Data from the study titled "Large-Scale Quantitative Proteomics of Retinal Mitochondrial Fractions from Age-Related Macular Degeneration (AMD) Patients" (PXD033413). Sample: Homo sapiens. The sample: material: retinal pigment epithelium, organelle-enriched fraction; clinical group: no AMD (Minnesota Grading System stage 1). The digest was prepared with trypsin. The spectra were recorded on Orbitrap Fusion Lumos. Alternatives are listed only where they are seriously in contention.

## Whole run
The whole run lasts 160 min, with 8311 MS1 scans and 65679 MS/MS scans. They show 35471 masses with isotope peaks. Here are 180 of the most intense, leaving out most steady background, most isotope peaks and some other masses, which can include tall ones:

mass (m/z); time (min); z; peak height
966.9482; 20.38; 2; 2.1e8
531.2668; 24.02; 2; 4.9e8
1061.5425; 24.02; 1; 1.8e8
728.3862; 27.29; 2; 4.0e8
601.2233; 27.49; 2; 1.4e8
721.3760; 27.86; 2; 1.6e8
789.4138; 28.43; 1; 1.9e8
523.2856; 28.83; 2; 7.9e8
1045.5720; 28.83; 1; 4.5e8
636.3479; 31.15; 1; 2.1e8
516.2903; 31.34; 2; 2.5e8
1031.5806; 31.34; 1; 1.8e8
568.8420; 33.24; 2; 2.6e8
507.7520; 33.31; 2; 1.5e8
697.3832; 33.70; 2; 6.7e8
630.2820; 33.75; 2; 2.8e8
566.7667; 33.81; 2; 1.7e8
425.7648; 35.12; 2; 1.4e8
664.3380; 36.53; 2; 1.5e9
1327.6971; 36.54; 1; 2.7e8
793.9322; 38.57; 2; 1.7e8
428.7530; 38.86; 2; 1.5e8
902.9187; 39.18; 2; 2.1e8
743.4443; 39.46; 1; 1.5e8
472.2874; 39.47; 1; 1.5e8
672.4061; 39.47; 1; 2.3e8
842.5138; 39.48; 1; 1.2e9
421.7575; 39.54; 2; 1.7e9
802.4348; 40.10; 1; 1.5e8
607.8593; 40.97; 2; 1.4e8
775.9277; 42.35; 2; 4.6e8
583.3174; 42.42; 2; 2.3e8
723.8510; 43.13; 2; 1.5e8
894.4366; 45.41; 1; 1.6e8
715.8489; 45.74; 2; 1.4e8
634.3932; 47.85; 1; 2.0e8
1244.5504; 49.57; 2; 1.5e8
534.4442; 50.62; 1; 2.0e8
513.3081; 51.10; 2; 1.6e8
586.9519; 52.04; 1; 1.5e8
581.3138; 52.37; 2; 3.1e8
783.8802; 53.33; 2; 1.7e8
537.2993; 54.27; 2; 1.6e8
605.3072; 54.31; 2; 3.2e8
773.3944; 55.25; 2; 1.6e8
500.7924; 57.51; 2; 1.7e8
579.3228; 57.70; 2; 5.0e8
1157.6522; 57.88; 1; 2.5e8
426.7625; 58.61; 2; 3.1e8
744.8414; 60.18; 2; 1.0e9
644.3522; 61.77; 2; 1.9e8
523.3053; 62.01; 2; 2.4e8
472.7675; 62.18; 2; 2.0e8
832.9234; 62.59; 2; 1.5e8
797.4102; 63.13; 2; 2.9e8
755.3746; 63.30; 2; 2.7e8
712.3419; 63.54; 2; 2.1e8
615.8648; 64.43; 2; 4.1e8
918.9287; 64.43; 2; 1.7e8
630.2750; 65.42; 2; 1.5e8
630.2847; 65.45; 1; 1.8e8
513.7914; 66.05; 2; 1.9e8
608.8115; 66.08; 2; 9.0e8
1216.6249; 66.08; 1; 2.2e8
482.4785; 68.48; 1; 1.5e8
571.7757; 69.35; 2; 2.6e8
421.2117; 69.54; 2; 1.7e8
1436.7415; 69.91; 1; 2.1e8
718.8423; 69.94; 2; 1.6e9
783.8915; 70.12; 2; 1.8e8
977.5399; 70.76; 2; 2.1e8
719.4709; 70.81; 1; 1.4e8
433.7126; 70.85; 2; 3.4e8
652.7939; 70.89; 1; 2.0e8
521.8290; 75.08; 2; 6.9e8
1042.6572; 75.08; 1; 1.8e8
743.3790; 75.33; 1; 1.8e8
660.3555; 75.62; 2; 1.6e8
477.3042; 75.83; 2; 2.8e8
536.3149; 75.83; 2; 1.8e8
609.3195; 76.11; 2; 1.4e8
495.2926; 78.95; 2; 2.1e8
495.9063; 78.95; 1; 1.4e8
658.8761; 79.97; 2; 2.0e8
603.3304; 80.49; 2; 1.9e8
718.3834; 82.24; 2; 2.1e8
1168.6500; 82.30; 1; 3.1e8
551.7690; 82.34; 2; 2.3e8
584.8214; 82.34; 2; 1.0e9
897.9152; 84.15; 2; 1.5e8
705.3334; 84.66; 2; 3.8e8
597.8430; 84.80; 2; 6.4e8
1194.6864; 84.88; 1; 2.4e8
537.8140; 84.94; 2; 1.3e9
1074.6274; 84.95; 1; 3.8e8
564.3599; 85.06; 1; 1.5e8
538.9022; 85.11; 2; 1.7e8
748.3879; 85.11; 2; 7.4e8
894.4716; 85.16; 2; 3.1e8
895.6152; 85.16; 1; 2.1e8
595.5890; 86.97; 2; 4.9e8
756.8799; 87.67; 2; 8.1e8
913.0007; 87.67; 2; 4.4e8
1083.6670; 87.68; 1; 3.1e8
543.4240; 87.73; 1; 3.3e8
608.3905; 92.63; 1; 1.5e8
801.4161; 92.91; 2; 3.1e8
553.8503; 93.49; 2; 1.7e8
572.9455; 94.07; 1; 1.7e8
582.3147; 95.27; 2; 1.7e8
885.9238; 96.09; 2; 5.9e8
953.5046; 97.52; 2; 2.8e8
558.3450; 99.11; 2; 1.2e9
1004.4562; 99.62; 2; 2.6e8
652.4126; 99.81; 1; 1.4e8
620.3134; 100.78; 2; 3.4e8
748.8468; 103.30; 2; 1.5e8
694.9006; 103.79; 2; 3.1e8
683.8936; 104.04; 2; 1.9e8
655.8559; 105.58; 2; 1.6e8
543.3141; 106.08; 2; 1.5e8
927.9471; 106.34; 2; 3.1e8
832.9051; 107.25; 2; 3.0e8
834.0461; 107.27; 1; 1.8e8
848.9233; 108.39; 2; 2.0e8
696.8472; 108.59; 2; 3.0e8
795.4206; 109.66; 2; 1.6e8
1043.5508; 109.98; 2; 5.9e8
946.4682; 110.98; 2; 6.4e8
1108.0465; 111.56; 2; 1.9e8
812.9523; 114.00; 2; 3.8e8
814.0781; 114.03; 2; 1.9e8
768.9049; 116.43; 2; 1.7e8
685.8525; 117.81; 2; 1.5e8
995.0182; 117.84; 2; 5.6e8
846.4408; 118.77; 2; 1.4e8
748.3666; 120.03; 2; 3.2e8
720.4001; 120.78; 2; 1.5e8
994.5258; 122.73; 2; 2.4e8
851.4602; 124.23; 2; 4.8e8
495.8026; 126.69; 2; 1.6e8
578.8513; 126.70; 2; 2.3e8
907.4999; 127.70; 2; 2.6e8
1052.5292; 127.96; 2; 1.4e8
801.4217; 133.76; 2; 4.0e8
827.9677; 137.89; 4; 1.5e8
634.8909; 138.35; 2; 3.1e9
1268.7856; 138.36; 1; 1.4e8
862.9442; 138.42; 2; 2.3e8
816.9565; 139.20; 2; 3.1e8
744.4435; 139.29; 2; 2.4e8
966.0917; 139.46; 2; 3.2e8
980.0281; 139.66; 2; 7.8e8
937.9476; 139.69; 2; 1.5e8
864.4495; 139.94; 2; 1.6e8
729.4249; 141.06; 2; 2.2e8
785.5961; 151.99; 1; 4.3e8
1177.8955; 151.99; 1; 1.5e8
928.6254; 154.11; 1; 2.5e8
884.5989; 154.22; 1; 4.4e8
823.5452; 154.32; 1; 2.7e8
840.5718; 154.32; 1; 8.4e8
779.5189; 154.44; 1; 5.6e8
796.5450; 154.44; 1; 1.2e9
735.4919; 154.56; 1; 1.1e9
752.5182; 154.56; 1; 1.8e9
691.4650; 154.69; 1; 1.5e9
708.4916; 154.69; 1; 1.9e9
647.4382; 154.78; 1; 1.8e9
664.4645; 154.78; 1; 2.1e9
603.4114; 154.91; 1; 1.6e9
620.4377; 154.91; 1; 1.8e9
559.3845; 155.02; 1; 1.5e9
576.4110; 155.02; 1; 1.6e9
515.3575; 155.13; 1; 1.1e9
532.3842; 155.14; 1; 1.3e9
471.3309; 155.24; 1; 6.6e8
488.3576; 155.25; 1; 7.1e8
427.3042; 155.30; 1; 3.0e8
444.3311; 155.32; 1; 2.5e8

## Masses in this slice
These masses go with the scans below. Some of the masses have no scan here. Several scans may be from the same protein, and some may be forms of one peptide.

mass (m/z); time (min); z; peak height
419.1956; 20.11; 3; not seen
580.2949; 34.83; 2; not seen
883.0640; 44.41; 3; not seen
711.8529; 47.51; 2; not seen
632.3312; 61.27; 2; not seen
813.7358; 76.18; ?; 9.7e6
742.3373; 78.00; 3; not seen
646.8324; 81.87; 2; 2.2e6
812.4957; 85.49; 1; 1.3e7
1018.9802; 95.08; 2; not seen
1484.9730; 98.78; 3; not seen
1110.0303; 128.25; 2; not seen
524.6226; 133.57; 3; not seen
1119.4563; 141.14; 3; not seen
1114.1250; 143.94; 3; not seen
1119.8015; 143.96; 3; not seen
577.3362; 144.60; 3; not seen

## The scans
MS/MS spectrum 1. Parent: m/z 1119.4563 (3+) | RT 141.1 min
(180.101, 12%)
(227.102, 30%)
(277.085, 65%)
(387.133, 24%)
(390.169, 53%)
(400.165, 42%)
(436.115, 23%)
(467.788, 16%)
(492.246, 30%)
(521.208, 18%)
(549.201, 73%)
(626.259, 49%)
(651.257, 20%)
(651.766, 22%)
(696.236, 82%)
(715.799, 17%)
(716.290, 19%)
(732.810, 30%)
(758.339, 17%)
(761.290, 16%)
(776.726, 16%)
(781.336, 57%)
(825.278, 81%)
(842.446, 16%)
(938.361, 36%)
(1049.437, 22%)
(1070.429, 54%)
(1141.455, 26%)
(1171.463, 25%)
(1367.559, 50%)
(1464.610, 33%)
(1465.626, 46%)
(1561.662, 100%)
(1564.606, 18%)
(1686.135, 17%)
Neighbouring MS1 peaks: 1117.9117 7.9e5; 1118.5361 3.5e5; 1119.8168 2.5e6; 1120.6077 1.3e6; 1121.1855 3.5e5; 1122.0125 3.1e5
What it could be:
1. C[+39.9949]EYLM[+15.9949]ELMTPAAC[+57.0215]PEPPPEAPTEDDHDEL: 40%
2. none of these: 60%
Peak annotations: 227.102 internal PE | 277.085 internal M[+15.9949]E | 387.133 internal C[+57.0215]PE | 390.169 internal LM[+15.9949]E | 400.165 internal PAAC[+57.0215] | 436.115 b3 | 492.246 internal PPPEA | 521.208 a4 | 549.201 b4 | 626.259 internal PAAC[+57.0215]PE | 696.236 b5 | 732.810 y13++ | 781.336 y14++ | 825.278 b6 | 938.361 b7 | 1070.429 y9 | 1141.455 y10 | 1367.559 y12 | 1464.610 y13 | 1561.662 y14

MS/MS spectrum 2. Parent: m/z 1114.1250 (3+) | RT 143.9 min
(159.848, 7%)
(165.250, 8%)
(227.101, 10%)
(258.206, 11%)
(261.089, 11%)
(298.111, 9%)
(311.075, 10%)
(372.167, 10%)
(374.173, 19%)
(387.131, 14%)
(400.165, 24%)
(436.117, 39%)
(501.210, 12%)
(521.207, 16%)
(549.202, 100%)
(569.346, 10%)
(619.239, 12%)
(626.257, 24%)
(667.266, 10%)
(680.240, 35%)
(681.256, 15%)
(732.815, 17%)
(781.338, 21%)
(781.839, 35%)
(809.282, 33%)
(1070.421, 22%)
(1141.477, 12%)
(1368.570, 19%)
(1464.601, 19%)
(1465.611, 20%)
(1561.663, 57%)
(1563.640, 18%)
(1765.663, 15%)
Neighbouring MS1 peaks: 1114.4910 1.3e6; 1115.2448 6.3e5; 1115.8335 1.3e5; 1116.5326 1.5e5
What it could be:
1. C[+39.9949]EYLMELMTPAAC[+57.0215]PEPPPEAPTEDDHDEL: 40%
2. none of these: 60%
Peak annotations: 227.101 internal PE | 261.089 internal ME | 374.173 internal LME | 387.131 internal C[+57.0215]PE | 400.165 internal PAAC[+57.0215] | 436.117 b3 | 521.207 a4 | 549.202 b4 | 626.257 internal PAAC[+57.0215]PE | 680.240 b5 | 732.815 y13++ | 781.338 y14++ | 781.839 y14++ isotope | 809.282 b6 | 1070.421 y9 | 1141.477 y10 | 1464.601 y13 | 1465.611 y13 isotope | 1561.663 y14

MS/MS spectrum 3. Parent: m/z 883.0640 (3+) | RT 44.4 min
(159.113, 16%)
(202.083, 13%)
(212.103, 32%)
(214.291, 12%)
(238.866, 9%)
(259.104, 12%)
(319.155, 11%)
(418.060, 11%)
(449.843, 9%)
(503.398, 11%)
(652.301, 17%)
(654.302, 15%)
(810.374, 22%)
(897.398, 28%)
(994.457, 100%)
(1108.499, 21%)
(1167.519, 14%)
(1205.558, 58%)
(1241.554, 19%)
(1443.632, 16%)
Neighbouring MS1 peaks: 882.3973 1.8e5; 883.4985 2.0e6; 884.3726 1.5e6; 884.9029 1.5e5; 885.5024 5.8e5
What it could be:
1. SVC[+57.0215]GHLENTSVGNSPNPSSAENSFR: 90%
Peak annotations: 159.113 a2 | 202.083 internal NS | 212.103 internal PN | 259.104 internal GNS | 652.301 y5 | 654.302 b6 | 810.374 y7 | 897.398 b8 | 994.457 y9 | 1108.499 y10 | 1167.519 b11-NH3 | 1205.558 y11 | 1241.554 b12

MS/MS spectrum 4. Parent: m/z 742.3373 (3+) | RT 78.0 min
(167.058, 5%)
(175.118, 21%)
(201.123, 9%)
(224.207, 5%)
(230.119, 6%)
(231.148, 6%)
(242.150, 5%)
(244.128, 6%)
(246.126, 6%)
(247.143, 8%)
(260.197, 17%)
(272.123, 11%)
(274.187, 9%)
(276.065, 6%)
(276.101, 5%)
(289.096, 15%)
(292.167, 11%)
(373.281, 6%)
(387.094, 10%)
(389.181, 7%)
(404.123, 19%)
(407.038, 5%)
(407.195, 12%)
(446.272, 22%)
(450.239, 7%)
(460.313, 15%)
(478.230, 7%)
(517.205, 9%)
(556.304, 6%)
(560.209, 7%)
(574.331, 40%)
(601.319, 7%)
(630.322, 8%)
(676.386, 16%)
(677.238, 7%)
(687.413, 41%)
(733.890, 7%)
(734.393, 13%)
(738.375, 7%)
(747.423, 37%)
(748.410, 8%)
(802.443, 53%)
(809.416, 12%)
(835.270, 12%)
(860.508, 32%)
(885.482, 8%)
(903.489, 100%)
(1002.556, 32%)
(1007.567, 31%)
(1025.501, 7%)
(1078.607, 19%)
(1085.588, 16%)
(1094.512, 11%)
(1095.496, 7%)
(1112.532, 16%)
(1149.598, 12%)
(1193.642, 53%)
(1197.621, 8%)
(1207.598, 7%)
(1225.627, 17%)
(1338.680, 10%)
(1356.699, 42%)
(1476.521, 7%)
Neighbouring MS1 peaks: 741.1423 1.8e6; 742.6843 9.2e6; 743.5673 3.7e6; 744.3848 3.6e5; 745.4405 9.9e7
What it could be:
1. GDVC[+57.0215]QDC[+57.0215]IQM[+15.9949]VTDIQTAVR: 99%
Peak annotations: 175.118 y1 | 244.128 a3 | 272.123 b3 | 274.187 y2 | 404.123 internal C[+57.0215]QD | 446.272 y4 | 517.205 internal QDC[+57.0215]I | 560.209 b5 | 574.331 y5 | 630.322 y11-H2O++ | 687.413 y6 | 802.443 y7 | 835.270 b7 | 885.482 y8-H2O | 903.489 y8 | 1002.556 y9 | 1085.588 y10-CH4SO | 1149.598 y10

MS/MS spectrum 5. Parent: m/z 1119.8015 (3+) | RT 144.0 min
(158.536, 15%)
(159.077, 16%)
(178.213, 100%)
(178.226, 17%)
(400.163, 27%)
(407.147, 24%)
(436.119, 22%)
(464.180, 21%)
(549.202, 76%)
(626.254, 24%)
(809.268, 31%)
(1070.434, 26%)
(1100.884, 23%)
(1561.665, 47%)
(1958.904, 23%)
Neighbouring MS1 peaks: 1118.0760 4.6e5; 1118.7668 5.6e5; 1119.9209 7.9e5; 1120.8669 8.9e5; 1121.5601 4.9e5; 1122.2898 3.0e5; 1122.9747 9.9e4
What it could be:
1. C[+57.0215]EYLMELMTPAAC[+57.0215]PEPPPEAPTEDDHDEL: 60%
2. none of these: 40%
Peak annotations: 1070.434 b8 | 1561.665 y14

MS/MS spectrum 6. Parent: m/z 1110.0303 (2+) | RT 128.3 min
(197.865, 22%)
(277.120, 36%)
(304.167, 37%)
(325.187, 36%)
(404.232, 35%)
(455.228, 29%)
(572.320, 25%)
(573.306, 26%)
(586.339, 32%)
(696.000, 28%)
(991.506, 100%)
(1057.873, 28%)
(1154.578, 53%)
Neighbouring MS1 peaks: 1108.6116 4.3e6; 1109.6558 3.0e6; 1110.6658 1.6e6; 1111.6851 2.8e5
What it could be:
1. FESIMTNLEYPSPSEVFTK: 60%
2. none of these: 40%
Peak annotations: 277.120 b2 | 991.506 y9 | 1154.578 y10

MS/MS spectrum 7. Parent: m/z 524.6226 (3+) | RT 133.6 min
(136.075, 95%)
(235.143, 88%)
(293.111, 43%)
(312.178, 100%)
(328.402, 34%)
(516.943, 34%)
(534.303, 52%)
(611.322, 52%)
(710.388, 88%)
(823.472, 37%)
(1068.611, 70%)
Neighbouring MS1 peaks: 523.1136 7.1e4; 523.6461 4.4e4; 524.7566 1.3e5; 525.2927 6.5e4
What it could be:
1. VYELPFLVALDHR: 90%
Peak annotations: 136.075 imm(Y) | 235.143 a2 | 293.111 internal YE | 312.178 y2 | 534.303 y9++ | 611.322 y5 | 710.388 y6 | 823.472 y7

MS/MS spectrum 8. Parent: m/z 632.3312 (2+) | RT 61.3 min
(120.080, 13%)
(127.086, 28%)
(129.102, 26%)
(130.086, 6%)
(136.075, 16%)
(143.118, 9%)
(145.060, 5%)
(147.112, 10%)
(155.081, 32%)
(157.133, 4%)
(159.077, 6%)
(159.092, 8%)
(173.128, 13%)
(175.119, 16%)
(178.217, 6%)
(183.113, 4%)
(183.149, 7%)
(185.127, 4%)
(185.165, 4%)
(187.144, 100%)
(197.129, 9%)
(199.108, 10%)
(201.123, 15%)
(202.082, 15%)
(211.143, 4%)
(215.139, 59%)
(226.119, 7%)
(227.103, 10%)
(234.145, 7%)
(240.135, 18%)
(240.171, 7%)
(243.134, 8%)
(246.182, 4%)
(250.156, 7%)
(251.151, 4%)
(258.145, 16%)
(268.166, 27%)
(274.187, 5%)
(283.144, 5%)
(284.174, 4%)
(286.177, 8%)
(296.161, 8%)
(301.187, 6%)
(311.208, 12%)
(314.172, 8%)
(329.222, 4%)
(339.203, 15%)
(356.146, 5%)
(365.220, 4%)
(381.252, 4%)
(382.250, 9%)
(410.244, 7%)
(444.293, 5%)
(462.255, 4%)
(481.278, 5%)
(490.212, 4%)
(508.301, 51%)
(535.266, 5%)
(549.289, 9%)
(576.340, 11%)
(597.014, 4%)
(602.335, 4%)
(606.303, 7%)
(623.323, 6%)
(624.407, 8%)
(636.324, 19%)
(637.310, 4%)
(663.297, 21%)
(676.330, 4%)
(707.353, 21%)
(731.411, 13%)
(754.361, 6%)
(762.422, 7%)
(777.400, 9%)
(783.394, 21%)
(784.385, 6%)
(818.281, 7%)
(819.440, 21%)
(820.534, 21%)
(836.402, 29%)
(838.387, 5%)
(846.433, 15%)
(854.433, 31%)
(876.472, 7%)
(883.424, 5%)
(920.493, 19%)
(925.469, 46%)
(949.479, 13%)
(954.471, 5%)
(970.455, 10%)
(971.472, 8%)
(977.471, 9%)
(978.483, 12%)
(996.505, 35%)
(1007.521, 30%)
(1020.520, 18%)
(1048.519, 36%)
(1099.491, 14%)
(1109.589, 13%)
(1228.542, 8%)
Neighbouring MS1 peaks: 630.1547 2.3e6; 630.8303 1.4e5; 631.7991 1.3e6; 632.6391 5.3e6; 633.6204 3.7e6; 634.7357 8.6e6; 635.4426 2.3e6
What it could be:
1. GPLAAAFSSSEVK: 99%
Peak annotations: 120.080 imm(F) | 127.086 a2 | 129.102 y1-H2O | 130.086 y1-NH3 | 147.112 y1 | 155.081 b2 | 240.171 a3 | 246.182 y2 | 250.156 b3-H2O | 268.166 b3 | 311.208 a4 | 339.203 b4 | 410.244 b5 | 462.255 y4 | 481.278 b6 | 549.289 y5 | 623.323 precursor-H2O++ | 636.324 y6 | 783.394 y7 | 836.402 y8-H2O | 854.433 y8 | 925.469 y9 | 978.483 y10-H2O | 996.505 y10 | 1109.589 y11

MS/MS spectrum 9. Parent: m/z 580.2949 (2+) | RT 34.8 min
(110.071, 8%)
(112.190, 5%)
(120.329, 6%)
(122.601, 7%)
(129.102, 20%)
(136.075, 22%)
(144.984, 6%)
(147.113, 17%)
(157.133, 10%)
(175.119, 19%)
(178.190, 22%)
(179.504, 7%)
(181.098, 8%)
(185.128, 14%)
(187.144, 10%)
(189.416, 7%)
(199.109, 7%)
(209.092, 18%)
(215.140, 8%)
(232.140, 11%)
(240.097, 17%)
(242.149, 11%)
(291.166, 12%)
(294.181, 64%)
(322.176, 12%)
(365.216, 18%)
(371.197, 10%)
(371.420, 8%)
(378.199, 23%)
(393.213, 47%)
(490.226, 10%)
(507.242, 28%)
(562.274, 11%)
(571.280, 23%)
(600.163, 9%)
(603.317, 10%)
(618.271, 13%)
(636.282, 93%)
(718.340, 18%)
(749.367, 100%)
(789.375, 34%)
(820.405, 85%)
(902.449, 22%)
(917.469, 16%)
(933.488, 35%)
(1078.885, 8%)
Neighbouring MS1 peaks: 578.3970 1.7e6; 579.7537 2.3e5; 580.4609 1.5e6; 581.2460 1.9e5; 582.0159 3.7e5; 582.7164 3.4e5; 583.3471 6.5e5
What it could be:
1. EPLALEESGSK: 99%
Peak annotations: 129.102 y1-H2O | 147.113 y1 | 157.133 internal LA-CO | 185.128 internal LA | 199.109 a2 | 209.092 b2-H2O | 291.166 y3 | 322.176 b3-H2O | 378.199 y4 | 393.213 b4-H2O | 507.242 y5 | 618.271 y6-H2O | 636.282 y6 | 749.367 y7 | 820.405 y8 | 933.488 y9

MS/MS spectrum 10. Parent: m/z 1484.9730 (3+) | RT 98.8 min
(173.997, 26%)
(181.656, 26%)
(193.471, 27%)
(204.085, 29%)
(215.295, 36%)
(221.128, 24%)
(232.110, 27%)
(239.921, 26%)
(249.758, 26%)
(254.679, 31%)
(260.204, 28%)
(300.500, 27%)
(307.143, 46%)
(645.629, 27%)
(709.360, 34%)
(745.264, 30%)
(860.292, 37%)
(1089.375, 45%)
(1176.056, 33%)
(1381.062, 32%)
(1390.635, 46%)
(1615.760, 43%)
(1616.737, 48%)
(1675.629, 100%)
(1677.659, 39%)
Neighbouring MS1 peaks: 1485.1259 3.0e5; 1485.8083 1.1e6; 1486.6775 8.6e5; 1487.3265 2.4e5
What it could be:
1. GVSLTNHHFYDESKPFTC[+57.0215]LDGSATIPFDQVNDDYC[+57.0215]DC[+57.0215]K: 60%
2. none of these: 40%
Peak annotations: 307.143 y2 | 709.360 b7 | 745.264 y5 | 860.292 y6 | 1089.375 y8 | 1615.760 b14 | 1675.629 y13

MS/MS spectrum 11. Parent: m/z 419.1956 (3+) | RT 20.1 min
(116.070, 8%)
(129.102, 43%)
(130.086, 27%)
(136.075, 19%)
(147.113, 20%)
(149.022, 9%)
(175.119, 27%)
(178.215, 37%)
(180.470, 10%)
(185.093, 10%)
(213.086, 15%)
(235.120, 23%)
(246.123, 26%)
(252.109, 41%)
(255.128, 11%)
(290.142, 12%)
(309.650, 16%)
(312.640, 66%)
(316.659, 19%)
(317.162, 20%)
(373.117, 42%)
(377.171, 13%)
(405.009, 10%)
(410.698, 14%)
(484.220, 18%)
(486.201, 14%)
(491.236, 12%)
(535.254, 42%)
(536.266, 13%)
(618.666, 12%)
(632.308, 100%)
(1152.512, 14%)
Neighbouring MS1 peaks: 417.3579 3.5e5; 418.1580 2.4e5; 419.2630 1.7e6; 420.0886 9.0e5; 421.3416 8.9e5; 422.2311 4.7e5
What it could be:
1. HNKEDPDC[+57.0215]IK: 99%
Peak annotations: 129.102 y1-H2O | 130.086 y1-NH3 | 147.113 y1 | 185.093 internal DP-CO | 213.086 internal DP | 246.123 b4-H2O++ | 252.109 b2 | 255.128 b4++ | 312.640 b5++ | 316.659 y5++ | 373.117 internal PDC[+57.0215] | 486.201 internal PDC[+57.0215]I | 491.236 b4-H2O | 535.254 y4 | 632.308 y5

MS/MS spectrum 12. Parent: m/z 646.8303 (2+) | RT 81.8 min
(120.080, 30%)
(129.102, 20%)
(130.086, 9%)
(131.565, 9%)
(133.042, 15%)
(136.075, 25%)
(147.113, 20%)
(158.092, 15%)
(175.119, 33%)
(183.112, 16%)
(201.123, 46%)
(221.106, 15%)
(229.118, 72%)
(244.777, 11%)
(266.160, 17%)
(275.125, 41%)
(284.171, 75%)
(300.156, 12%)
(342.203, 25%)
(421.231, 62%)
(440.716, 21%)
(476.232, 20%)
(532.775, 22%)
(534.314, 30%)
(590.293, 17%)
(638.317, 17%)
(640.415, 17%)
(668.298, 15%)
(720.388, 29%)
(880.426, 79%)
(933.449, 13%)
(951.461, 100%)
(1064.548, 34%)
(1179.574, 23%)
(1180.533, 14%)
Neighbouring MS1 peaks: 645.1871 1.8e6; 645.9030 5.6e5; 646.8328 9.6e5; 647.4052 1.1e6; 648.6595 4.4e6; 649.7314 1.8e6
What it could be:
1. LDIAC[+57.0215]WIHHK: 99%
Peak annotations: 129.102 y1-H2O | 130.086 y1-NH3 | 133.042 imm(C(cam)) | 147.113 y1 | 201.123 a2 | 229.118 b2 | 266.160 y2-H2O | 275.125 internal HH | 284.171 y2 | 300.156 internal DIA | 342.203 b3 | 421.231 y3 | 440.716 y6++ | 476.232 y7++ | 532.775 y8++ | 534.314 y4 | 590.293 y9++ | 638.317 precursor-NH3++ | 720.388 y5 | 880.426 y6 | 951.461 y7 | 1064.548 y8 | 1179.574 y9

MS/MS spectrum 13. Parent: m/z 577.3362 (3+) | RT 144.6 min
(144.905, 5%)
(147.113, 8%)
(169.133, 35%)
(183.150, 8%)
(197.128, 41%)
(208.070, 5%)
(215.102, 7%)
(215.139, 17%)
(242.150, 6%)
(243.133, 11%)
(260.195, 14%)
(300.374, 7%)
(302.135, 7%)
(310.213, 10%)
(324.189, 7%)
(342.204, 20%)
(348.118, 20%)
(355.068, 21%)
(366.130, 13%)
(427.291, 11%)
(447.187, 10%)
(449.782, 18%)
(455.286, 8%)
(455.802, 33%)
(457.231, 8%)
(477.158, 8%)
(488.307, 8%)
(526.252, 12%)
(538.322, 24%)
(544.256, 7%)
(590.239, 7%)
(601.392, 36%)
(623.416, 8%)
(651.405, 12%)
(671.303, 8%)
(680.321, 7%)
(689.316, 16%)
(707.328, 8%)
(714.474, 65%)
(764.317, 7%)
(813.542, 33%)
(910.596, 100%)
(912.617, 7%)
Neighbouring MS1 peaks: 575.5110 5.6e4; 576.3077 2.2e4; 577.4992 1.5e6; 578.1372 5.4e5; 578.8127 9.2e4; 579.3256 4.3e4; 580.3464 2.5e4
What it could be:
1. EIVDSYLPVILDIIK: 99%
Peak annotations: 147.113 y1 | 169.133 internal PV-CO | 197.128 internal PV | 215.102 internal VD | 215.139 a2 | 243.133 b2 | 260.195 y2 | 302.135 internal VDS | 310.213 internal LPV | 324.189 b3-H2O | 342.204 b3 | 348.118 internal DSY-H2O | 366.130 internal DSY | 455.286 internal ILDI | 455.802 y8++ | 457.231 b4 | 488.307 y4 | 526.252 b5-H2O | 538.322 internal PVILD | 544.256 b5 | 601.392 y5 | 651.405 internal PVILDI | 689.316 b6-H2O | 707.328 b6 | 714.474 y6 | 813.542 y7 | 910.596 y8

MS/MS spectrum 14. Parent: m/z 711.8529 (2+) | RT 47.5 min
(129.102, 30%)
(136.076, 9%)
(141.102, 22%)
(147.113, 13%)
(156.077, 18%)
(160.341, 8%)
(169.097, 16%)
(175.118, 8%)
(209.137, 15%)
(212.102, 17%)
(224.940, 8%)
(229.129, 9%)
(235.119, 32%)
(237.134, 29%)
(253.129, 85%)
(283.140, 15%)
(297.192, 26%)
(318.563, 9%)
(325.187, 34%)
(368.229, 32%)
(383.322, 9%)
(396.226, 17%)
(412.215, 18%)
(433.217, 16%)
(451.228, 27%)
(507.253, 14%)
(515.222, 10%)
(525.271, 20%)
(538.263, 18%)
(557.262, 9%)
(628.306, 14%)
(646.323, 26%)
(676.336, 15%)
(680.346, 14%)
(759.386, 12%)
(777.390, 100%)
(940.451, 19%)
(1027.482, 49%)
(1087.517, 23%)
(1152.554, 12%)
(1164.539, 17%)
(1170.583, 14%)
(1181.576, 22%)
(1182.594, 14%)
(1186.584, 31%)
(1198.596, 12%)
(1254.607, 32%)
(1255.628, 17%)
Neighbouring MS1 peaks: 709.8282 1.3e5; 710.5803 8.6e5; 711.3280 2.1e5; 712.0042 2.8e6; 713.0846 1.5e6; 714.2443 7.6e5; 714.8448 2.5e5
What it could be:
1. APGGLSYPAASPTPH: 99%
Peak annotations: 136.076 imm(Y) | 141.102 a2 | 156.077 y1 | 169.097 b2 | 212.102 internal PGG | 235.119 y2-H2O | 253.129 y2 | 283.140 b4 | 325.187 internal PGGL | 368.229 a5 | 396.226 b5 | 433.217 y4-H2O | 451.228 y4 | 525.271 internal PAASPT | 538.263 y5 | 628.306 b7-H2O | 646.323 b7 | 676.336 y14++ | 680.346 y7 | 759.386 y8-H2O | 777.390 y8 | 940.451 y9 | 1027.482 y10 | 1152.554 b13-H2O | 1170.583 b13 | 1254.607 y13

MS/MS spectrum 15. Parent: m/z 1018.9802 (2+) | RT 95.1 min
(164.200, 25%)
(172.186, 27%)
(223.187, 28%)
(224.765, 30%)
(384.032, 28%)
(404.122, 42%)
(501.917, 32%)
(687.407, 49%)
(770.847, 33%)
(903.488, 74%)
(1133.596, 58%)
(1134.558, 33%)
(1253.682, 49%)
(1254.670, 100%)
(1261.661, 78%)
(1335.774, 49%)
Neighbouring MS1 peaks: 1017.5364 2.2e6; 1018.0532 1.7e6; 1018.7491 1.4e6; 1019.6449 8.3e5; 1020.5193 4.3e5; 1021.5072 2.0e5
What it could be:
1. VC[+57.0215]QDC[+57.0215]IQMVTDIQTAVR: 90%
Peak annotations: 404.122 internal C[+57.0215]QD | 687.407 y6 | 903.488 y8 | 1133.596 y10 | 1261.661 y11

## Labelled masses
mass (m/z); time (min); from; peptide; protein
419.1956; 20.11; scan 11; HNKEDPDC[+57.0215]IK; TTC17
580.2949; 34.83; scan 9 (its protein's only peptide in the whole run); EPLALEESGSK; ABR (rests on one peptide)
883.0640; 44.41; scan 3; SVC[+57.0215]GHLENTSVGNSPNPSSAENSFR; GRAMD2B
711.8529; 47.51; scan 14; APGGLSYPAASPTPH; YIF1B
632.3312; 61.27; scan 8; GPLAAAFSSSEVK; ZW10
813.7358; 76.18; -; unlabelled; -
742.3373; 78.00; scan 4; GDVC[+57.0215]QDC[+57.0215]IQM[+15.9949]VTDIQTAVR; PSAP
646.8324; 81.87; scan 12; LDIAC[+57.0215]WIHHK; CTSD
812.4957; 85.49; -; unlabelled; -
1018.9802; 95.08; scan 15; VC[+57.0215]QDC[+57.0215]IQMVTDIQTAVR; PSAP
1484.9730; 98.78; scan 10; GVSLTNHHFYDESKPFTC[+57.0215]LDGSATIPFDQVNDDYC[+57.0215]DC[+57.0215]K (uncertain); PRKCSH, if the peptide is right
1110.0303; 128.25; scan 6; FESIMTNLEYPSPSEVFTK (uncertain); ZW10, if the peptide is right
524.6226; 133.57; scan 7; VYELPFLVALDHR; DAGLB
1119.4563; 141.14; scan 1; C[+39.9949]EYLM[+15.9949]ELMTPAAC[+57.0215]PEPPPEAPTEDDHDEL (only a guess); PRKCSH, if the peptide is right
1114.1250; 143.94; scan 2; C[+39.9949]EYLMELMTPAAC[+57.0215]PEPPPEAPTEDDHDEL (only a guess); PRKCSH, if the peptide is right
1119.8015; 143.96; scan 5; C[+57.0215]EYLMELMTPAAC[+57.0215]PEPPPEAPTEDDHDEL (uncertain); PRKCSH, if the peptide is right
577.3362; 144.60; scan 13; EIVDSYLPVILDIIK; PSAP

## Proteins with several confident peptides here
- Scans 4, 13 and 15: 3 peptides of Prosaposin (PSAP, P07602). These scans cover residues 108-122 and 195-213 of its 524 residues.